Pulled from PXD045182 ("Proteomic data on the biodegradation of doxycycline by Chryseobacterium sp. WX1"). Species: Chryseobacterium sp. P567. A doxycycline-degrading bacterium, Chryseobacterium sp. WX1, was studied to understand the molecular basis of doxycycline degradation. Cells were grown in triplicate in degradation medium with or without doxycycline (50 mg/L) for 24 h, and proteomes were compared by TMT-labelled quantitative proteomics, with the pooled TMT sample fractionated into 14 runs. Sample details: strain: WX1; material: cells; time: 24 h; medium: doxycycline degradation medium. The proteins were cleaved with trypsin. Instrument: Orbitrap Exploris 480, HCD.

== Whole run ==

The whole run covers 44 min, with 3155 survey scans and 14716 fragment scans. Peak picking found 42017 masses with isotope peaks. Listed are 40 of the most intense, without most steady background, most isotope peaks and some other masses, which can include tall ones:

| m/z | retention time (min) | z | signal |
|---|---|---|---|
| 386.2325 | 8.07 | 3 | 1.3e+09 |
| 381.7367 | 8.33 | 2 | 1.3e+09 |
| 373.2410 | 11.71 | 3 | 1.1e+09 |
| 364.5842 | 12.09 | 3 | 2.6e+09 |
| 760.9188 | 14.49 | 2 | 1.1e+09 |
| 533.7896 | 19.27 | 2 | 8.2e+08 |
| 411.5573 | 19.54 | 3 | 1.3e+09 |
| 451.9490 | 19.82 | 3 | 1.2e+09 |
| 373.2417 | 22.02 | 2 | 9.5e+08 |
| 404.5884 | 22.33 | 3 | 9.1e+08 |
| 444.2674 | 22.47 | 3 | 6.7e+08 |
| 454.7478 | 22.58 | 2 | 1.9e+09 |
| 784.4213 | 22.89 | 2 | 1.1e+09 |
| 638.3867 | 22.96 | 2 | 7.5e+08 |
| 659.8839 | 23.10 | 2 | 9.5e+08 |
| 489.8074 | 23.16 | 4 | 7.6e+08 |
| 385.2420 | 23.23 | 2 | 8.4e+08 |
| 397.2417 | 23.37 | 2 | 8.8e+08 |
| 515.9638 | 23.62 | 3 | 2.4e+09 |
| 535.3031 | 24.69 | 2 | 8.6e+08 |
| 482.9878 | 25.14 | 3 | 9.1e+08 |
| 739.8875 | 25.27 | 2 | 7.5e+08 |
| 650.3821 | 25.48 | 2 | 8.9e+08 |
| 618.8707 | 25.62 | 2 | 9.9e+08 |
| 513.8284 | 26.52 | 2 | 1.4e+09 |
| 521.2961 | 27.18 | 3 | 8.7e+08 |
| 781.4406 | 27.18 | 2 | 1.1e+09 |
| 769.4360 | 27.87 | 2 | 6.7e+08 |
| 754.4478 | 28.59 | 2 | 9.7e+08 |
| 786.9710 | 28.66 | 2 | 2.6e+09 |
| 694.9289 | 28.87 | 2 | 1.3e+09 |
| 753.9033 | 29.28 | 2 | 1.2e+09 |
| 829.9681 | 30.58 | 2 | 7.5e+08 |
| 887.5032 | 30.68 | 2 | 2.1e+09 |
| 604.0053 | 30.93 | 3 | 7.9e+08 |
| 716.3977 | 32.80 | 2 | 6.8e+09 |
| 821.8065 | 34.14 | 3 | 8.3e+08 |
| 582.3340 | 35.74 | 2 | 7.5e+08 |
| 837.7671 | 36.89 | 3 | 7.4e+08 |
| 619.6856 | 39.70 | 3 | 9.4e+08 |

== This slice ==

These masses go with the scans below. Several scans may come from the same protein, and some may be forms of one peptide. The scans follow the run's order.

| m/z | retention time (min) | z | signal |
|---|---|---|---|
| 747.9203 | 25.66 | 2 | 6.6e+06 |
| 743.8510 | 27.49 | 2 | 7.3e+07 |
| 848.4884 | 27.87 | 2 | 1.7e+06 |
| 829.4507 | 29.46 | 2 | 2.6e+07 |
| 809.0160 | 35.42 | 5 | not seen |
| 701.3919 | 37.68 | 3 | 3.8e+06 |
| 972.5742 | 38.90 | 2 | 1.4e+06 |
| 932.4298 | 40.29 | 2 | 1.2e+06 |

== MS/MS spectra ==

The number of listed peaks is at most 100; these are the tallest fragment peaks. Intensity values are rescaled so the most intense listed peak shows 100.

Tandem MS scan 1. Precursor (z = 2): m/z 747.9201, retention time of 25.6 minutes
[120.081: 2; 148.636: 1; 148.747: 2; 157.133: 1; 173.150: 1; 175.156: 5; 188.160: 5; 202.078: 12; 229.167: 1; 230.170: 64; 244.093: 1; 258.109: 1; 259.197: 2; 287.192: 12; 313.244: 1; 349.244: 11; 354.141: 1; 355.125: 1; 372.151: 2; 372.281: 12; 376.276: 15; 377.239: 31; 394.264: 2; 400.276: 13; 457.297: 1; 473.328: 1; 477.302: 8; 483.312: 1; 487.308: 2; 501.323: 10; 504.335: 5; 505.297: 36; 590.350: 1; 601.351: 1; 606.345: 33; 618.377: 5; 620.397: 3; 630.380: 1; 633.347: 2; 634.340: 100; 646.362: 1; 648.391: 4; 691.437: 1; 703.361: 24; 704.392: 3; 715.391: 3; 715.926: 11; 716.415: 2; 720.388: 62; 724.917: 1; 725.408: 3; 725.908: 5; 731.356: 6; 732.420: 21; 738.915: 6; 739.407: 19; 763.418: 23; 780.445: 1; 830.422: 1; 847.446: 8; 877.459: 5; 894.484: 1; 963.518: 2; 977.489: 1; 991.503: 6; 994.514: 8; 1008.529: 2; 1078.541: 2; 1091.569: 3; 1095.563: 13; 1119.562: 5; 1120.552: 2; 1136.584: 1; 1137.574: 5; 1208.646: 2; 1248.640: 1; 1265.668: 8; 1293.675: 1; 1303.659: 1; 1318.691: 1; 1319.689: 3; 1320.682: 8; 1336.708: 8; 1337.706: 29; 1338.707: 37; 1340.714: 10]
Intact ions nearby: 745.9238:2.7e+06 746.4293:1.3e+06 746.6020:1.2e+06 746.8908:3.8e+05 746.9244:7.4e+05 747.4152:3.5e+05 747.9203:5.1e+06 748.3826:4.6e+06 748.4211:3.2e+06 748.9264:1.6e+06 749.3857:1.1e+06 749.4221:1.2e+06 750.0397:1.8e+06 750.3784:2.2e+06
Ranked matches:
1) (tmt)-GITFDNNQK(tmt): firm, 99%
Fragment matches: 120.081 -> imm(F), 230.170 -> tag ion, 259.197 -> a1, 287.192 -> b1, 372.281 -> a2, 376.276 -> y1, 400.276 -> b2, 473.328 -> a3, 483.312 -> b3-H2O, 487.308 -> y2-NH3, 501.323 -> b3, 504.335 -> y2, 601.351 -> y3-NH3, 618.377 -> y3, 620.397 -> a4, 630.380 -> b4-H2O, 648.391 -> b4, 715.391 -> y4-NH3, 732.420 -> y4, 738.915 -> prec-H2O²⁺, 739.407 -> prec-NH3²⁺, 763.418 -> b5, 830.422 -> y5-NH3, 847.446 -> y5, 877.459 -> b6, 977.489 -> y6-NH3, 991.503 -> b7, 994.514 -> y6, 1078.541 -> y7-NH3, 1091.569 -> a8, 1095.563 -> y7, 1119.562 -> b8, 1208.646 -> y8

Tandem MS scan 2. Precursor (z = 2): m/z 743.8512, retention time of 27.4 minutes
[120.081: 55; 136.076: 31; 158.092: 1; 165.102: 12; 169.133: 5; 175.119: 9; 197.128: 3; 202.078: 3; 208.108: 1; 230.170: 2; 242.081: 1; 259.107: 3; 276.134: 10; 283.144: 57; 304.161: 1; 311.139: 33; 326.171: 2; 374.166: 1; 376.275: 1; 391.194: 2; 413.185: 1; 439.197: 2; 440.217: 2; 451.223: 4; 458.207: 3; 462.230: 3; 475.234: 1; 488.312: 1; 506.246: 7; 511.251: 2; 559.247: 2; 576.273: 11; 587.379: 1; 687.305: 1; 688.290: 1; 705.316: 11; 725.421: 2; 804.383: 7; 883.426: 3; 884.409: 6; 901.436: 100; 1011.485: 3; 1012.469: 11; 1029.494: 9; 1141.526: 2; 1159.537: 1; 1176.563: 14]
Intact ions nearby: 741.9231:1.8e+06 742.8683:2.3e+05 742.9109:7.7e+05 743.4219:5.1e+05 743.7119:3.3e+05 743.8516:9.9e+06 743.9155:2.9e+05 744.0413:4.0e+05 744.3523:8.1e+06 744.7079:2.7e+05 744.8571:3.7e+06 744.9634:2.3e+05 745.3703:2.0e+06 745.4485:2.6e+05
Ranked matches:
1) FYFQPVENASER: firm, 99%
Fragment matches: 120.081 -> imm(F), 136.076 -> imm(Y), 158.092 -> y1-NH3, 169.133 -> internal PV-CO, 175.119 -> y1, 197.128 -> internal PV, 276.134 -> internal FQ, 283.144 -> a2, 304.161 -> y2, 311.139 -> b2, 326.171 -> internal PVE, 374.166 -> y3-NH3, 391.194 -> y3, 439.197 -> internal YFQ, 440.217 -> internal PVEN, 451.223 -> y8²⁺, 458.207 -> b3, 462.230 -> y4, 506.246 -> y9-H2O²⁺, 511.251 -> internal PVENA, 559.247 -> y5-NH3, 576.273 -> y5, 687.305 -> y6-H2O, 688.290 -> y6-NH3, 705.316 -> y6, 804.383 -> y7, 883.426 -> y8-H2O, 884.409 -> y8-NH3, 901.436 -> y8, 1011.485 -> y9-H2O, 1012.469 -> y9-NH3, 1029.494 -> y9, 1159.537 -> y10-NH3, 1176.563 -> y10

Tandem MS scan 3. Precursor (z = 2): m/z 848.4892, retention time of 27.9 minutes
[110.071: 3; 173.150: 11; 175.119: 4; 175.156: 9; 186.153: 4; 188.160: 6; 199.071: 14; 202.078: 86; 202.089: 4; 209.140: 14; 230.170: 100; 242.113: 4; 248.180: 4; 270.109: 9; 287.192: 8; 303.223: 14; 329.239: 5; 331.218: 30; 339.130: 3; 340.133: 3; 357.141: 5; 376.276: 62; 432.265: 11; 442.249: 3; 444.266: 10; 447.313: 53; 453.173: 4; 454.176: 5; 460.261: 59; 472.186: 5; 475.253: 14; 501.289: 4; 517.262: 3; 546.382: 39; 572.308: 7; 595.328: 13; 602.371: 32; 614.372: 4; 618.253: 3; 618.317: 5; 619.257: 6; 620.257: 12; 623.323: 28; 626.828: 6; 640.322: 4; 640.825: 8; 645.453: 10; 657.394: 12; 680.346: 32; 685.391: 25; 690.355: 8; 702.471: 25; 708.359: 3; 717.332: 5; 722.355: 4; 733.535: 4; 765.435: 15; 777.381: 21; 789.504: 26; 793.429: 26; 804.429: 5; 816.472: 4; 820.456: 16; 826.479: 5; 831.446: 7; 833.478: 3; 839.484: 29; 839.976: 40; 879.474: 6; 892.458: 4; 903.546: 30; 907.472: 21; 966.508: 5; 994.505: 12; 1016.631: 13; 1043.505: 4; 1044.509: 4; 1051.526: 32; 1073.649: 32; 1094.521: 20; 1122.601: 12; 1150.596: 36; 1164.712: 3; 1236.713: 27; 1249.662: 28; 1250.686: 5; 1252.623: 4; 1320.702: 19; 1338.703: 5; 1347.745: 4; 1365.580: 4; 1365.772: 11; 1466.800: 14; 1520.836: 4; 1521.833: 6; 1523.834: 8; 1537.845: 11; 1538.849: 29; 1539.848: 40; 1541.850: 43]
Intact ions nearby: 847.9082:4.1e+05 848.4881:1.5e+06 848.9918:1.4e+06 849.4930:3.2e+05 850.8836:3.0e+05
Ranked matches:
1) (tmt)-TEYGLNSGVVAK(tmt): firm, 99%
Fragment matches: 230.170 -> tag ion, 303.223 -> a1, 331.218 -> b1, 376.276 -> y1, 432.265 -> a2, 442.249 -> b2-H2O, 447.313 -> y2, 460.261 -> b2, 546.382 -> y3, 595.328 -> a3, 623.323 -> b3, 645.453 -> y4, 680.346 -> b4, 702.471 -> y5, 765.435 -> a5, 789.504 -> y6, 793.429 -> b5, 839.484 -> prec-H2O²⁺, 839.976 -> prec-NH3²⁺, 879.474 -> a6, 903.546 -> y7, 907.472 -> b6, 966.508 -> a7, 994.505 -> b7, 1016.631 -> y8, 1051.526 -> b8, 1073.649 -> y9, 1122.601 -> a9, 1150.596 -> b9, 1236.713 -> y10, 1249.662 -> b10, 1320.702 -> b11, 1347.745 -> y11-H2O

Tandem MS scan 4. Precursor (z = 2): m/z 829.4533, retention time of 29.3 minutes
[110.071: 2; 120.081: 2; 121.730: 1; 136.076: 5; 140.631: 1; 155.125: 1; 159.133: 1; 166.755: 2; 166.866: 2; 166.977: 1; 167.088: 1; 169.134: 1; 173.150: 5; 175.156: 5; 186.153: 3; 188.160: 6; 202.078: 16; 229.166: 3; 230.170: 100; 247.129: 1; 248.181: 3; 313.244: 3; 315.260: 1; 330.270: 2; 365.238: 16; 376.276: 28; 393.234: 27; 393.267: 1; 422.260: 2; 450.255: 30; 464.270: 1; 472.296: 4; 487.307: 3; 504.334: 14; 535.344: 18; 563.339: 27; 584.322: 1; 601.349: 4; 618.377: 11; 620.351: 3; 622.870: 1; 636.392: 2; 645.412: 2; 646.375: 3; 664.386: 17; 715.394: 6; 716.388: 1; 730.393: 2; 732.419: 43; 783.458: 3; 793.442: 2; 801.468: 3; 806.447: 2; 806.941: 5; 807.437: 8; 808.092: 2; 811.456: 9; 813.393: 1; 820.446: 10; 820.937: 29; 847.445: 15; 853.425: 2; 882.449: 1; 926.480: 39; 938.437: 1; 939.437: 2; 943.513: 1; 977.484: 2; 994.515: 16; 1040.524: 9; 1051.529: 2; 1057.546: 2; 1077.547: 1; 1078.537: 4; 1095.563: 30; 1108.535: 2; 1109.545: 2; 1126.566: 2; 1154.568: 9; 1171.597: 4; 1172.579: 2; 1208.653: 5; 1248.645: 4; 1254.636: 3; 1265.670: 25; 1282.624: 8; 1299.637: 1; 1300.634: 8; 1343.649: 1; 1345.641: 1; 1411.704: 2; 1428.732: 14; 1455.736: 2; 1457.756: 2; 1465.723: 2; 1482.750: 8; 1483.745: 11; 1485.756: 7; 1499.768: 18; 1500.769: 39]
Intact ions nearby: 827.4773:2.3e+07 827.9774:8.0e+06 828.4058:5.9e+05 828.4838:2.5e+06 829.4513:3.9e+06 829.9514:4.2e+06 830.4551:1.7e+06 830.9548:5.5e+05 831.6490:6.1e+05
Compared with scan 1, this peptide measures about 163.07 Da heavier. Recurring here: scan 1's y1, y2, y3, y4, y5, y6, y7 and y8. Shifted by that mass: scan 1's b1 to 450.255 (b2 here), b2 to 563.339 (b3 here), b3 to 664.386 (b4 here), b4 to 811.456 (b5 here), b5 to 926.480 (b6 here).
Ranked matches:
1) (tmt)-YGITFDNNQK(tmt): firm, 99%
Fragment matches: 120.081 -> imm(F), 136.076 -> imm(Y), 230.170 -> tag ion, 365.238 -> a1, 376.276 -> y1, 393.234 -> b1, 422.260 -> a2, 450.255 -> b2, 487.307 -> y2-NH3, 504.334 -> y2, 535.344 -> a3, 563.339 -> b3, 601.349 -> y3-NH3, 618.377 -> y3, 636.392 -> a4, 646.375 -> b4-H2O, 664.386 -> b4, 715.394 -> y4-NH3, 732.419 -> y4, 783.458 -> a5, 793.442 -> b5-H2O, 811.456 -> b5, 820.446 -> prec-H2O²⁺, 820.937 -> prec-NH3²⁺, 847.445 -> y5, 926.480 -> b6, 977.484 -> y6-NH3, 994.515 -> y6, 1040.524 -> b7, 1077.547 -> y7-H2O, 1078.537 -> y7-NH3, 1095.563 -> y7, 1126.566 -> a8, 1154.568 -> b8, 1208.653 -> y8, 1248.645 -> y9-NH3, 1254.636 -> a9, 1265.670 -> y9, 1282.624 -> b9

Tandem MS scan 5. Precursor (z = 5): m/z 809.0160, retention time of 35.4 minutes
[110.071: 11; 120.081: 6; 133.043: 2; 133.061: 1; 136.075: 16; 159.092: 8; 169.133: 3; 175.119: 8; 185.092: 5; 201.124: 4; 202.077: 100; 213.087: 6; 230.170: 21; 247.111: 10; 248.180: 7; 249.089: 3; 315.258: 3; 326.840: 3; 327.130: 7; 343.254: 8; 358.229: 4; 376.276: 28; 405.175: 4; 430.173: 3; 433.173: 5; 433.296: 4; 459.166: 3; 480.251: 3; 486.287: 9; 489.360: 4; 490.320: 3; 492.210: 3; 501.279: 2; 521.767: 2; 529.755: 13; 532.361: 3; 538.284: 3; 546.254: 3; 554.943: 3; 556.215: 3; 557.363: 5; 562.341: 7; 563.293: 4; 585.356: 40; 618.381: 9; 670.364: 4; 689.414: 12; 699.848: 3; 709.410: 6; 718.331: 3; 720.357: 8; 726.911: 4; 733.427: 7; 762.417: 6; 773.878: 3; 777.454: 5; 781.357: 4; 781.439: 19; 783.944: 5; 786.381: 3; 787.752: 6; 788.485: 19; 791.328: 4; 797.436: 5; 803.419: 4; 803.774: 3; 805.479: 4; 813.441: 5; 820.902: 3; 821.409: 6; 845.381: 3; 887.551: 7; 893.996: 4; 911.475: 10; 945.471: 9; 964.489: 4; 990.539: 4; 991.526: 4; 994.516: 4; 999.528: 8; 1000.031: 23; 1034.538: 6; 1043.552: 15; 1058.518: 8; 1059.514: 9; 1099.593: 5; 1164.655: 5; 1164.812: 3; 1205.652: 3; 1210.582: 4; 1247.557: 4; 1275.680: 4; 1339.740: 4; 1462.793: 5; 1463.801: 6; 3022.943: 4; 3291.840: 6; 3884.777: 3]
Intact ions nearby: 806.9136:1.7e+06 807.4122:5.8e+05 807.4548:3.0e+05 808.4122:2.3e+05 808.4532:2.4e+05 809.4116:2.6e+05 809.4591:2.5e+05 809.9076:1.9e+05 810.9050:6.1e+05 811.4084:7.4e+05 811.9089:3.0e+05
Ranked matches:
1) (tmt)-QQVPDNM(ox)PSGMGSGVIISPDGYIISNNHVVAGANK(tmt): firm, 98%
Fragment matches: 110.071 -> imm(H), 136.075 -> imm(Y), 230.170 -> tag ion, 327.130 -> internal PDN, 358.229 -> b1, 376.276 -> y1, 430.173 -> internal PSGMG, 433.173 -> internal PDGY, 486.287 -> b2, 490.320 -> y2, 546.254 -> internal PDGYI, 557.363 -> a3, 585.356 -> b3, 618.381 -> y4, 670.364 -> y11²⁺, 689.414 -> y5, 726.911 -> y12²⁺, 788.485 -> y6, 797.436 -> b5, 887.551 -> y7, 911.475 -> b6, 990.539 -> y17-H2O²⁺, 994.516 -> b7-CH4SO, 999.528 -> y17²⁺, 1034.538 -> y18-NH3²⁺, 1058.518 -> b7, 1059.514 -> b7 isotope, 1099.593 -> y19²⁺, 1205.652 -> y21²⁺, 1339.740 -> y11

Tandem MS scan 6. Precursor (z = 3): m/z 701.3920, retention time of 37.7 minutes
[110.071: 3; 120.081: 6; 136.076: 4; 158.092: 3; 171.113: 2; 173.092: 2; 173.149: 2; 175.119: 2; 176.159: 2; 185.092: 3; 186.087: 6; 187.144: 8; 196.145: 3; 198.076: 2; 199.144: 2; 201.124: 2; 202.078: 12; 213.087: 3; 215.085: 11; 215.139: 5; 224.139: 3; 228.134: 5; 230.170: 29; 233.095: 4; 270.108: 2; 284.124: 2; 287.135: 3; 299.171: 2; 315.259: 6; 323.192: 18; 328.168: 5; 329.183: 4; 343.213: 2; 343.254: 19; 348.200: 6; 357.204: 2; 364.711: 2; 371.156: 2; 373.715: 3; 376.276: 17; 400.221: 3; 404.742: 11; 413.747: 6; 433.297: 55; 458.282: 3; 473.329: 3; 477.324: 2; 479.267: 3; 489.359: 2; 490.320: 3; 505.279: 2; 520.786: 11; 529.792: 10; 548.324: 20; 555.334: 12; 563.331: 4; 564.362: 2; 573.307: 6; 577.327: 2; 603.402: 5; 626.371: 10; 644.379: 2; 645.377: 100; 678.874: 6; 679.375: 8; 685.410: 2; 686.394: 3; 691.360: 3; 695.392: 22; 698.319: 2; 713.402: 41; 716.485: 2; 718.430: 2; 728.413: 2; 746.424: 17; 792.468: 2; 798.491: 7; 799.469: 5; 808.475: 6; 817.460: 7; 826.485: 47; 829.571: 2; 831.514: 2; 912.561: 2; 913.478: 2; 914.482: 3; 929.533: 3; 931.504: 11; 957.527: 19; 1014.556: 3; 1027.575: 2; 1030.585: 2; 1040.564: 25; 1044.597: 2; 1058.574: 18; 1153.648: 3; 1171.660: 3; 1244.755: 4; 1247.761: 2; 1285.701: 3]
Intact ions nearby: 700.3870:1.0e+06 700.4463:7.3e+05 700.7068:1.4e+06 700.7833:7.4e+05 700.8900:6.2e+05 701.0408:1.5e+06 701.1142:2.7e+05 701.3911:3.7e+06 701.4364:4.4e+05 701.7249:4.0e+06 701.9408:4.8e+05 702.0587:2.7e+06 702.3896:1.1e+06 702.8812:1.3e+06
Ranked matches:
1) (tmt)-LPDASLMTINATPDGK(tmt): firm, 99%
Fragment matches: 158.092 -> internal NA-CO, 173.092 -> internal AT, 185.092 -> internal PD-CO, 186.087 -> internal NA, 187.144 -> internal TI-CO, 201.124 -> internal SL, 213.087 -> internal PD, 215.085 -> internal MT-H2O, 215.139 -> internal TI, 228.134 -> internal IN, 230.170 -> tag ion, 233.095 -> internal MT, 270.108 -> internal PDG, 284.124 -> internal PDA, 287.135 -> internal NAT, 299.171 -> internal INA, 315.259 -> a1, 323.192 -> y4²⁺, 329.183 -> internal TIN, 343.254 -> b1, 364.711 -> y5-H2O²⁺, 371.156 -> internal PDAS, 373.715 -> y5²⁺, 376.276 -> y1, 400.221 -> internal TINA, 433.297 -> y2, 548.324 -> y3, 555.334 -> b3, 626.371 -> b4, 645.377 -> y4, 685.410 -> a5, 713.402 -> b5, 728.413 -> y5-H2O, 746.424 -> y5, 798.491 -> a6, 808.475 -> b6-H2O, 817.460 -> y6, 826.485 -> b6, 914.482 -> y7-NH3, 929.533 -> a7, 931.504 -> y7, 957.527 -> b7, 1030.585 -> a8, 1040.564 -> b8-H2O, 1044.597 -> y8, 1058.574 -> b8, 1153.648 -> b9-H2O, 1171.660 -> b9, 1285.701 -> b10

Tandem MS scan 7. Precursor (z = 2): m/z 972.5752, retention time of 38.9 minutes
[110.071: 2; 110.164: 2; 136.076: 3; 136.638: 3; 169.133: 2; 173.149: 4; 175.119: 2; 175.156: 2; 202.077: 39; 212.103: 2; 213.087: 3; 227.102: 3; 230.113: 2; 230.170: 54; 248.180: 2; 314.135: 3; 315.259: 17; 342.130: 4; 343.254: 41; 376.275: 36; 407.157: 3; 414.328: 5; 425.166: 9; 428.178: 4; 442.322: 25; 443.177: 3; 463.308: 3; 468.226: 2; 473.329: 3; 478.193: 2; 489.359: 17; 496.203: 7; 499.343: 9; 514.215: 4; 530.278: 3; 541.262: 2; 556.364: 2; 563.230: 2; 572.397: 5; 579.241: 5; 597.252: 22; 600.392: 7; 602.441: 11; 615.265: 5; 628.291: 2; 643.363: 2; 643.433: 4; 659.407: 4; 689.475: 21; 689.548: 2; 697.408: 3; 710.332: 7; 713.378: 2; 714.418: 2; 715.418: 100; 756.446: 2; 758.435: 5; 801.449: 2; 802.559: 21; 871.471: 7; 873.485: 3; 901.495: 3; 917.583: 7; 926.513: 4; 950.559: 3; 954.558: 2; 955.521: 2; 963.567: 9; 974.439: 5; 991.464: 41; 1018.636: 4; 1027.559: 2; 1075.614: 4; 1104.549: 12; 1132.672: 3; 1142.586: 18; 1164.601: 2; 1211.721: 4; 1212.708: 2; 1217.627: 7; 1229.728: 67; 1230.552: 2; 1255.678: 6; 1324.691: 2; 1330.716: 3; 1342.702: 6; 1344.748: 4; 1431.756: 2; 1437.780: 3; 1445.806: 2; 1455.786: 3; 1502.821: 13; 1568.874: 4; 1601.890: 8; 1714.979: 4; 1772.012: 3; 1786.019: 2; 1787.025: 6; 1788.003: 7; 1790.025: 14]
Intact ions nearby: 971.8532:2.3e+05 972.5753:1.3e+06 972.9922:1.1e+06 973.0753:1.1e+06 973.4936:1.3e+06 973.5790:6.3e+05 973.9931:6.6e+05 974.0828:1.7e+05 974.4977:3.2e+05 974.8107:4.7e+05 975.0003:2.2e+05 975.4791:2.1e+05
Ranked matches:
1) (tmt)-LVGTDPNTDISLLK(tmt): firm, 99%
Fragment matches: 212.103 -> internal PN, 213.087 -> internal DP, 230.170 -> tag ion, 314.135 -> internal TDP, 315.259 -> a1, 343.254 -> b1, 376.275 -> y1, 414.328 -> a2, 428.178 -> internal TDPN, 442.322 -> b2, 489.359 -> y2, 499.343 -> b3, 541.262 -> internal PNTDI, 572.397 -> a4, 600.392 -> b4, 602.441 -> y3, 628.291 -> internal PNTDIS, 689.475 -> y4, 697.408 -> b5-H2O, 715.418 -> b5, 801.449 -> y13²⁺, 802.559 -> y5, 917.583 -> y6, 926.513 -> b7, 963.567 -> prec-H2O²⁺, 1018.636 -> y7, 1027.559 -> b8, 1132.672 -> y8, 1142.586 -> b9, 1211.721 -> y9-H2O, 1212.708 -> y9-NH3, 1229.728 -> y9, 1255.678 -> b10, 1324.691 -> b11-H2O, 1342.702 -> b11, 1344.748 -> y10, 1437.780 -> b12-H2O, 1445.806 -> y11, 1455.786 -> b12, 1502.821 -> y12, 1568.874 -> b13, 1601.890 -> y13

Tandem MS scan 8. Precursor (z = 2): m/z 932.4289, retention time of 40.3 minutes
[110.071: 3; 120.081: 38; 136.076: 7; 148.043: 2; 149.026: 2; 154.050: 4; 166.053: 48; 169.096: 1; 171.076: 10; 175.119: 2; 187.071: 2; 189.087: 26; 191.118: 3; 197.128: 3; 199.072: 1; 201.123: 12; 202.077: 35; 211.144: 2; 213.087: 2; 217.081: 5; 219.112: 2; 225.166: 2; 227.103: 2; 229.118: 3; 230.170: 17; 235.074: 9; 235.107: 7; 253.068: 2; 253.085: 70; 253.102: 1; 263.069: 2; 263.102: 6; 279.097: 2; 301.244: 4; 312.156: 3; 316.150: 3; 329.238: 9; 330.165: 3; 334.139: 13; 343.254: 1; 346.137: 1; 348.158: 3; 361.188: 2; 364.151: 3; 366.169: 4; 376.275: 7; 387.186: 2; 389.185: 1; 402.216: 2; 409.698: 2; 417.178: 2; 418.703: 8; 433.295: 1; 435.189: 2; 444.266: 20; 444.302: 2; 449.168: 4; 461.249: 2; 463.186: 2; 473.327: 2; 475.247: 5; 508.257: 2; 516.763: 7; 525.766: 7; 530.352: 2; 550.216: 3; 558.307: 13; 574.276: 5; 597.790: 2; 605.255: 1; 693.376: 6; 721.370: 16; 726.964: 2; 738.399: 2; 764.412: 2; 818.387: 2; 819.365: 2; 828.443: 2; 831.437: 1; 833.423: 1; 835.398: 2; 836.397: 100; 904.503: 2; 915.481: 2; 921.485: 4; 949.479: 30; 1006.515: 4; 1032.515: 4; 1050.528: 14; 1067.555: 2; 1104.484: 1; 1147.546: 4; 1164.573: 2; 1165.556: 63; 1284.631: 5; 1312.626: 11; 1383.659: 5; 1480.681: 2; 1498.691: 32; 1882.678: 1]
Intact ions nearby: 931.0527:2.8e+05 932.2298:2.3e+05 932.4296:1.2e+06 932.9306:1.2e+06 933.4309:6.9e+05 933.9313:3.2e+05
Ranked matches:
1) (tmt)-VDNYDITDFADLSM(ox): firm, 99%
Fragment matches: 120.081 -> imm(F), 136.076 -> imm(Y), 148.043 -> y1-H2O, 166.053 -> y1, 187.071 -> internal AD, 189.087 -> y2-CH4SO, 191.118 -> internal FA-CO, 199.072 -> internal TD-H2O, 201.123 -> internal LS, 217.081 -> internal TD, 219.112 -> internal FA, 229.118 -> internal DI, 230.170 -> tag ion, 235.074 -> y2-H2O, 235.107 -> internal DF-CO, 253.085 -> y2, 263.102 -> internal DF, 279.097 -> internal YD, 301.244 -> a1, 312.156 -> internal DIT-H2O, 316.150 -> internal DLS, 329.238 -> b1, 330.165 -> internal DIT, 334.139 -> internal DFA, 346.137 -> internal TDF-H2O, 348.158 -> y3-H2O, 364.151 -> internal TDF, 366.169 -> y3, 387.186 -> internal ADLS, 435.189 -> internal TDFA, 444.266 -> b2, 449.168 -> internal DFAD, 463.186 -> y4-H2O, 558.307 -> b3, 693.376 -> a4, 721.370 -> b4, 818.387 -> b5-H2O, 819.365 -> b5-NH3, 836.397 -> b5, 921.485 -> a6, 949.479 -> b6, 1032.515 -> b7-H2O, 1050.528 -> b7, 1147.546 -> b8-H2O, 1165.556 -> b8, 1284.631 -> a9, 1312.626 -> b9, 1383.659 -> b10, 1480.681 -> b11-H2O, 1498.691 -> b11

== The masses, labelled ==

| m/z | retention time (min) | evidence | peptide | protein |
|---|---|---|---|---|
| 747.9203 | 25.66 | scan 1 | (tmt)-GITFDNNQK(tmt) | Biopolymer transporter ExbD (A0A411DHY3) |
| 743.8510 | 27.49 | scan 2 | FYFQPVENASER | Biopolymer transporter ExbD (A0A411DHY3) |
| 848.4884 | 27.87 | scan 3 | (tmt)-TEYGLNSGVVAK(tmt) | PDZ domain-containing protein (A0A411DNM0) |
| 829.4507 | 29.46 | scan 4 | (tmt)-YGITFDNNQK(tmt) | Biopolymer transporter ExbD (A0A411DHY3) |
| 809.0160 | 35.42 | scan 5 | (tmt)-QQVPDNM(ox)PSGMGSGVIISPDGYIISNNHVVAGANK(tmt) | PDZ domain-containing protein (A0A411DNM0) |
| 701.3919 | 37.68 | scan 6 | (tmt)-LPDASLMTINATPDGK(tmt) | Biopolymer transporter ExbD (A0A411DHY3) |
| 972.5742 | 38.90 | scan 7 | (tmt)-LVGTDPNTDISLLK(tmt) | PDZ domain-containing protein (A0A411DNM0) |
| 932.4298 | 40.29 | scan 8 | (tmt)-VDNYDITDFADLSM(ox) | PDZ domain-containing protein (A0A411DNM0) |

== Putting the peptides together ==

- Scans 1, 2, 4 and 6: 4 peptides of Biopolymer transporter ExbD (EU348_01920, A0A411DHY3, Chryseobacterium indologenes). These scans cover residues 54-81 and 92-101 of its 202 residues.
- Scans 3, 5, 7 and 8: 4 peptides of PDZ domain-containing protein (EU348_12490, A0A411DNM0, Chryseobacterium indologenes). These scans cover residues 111-145, 160-173, 359-372 and 434-445 of its 508 residues.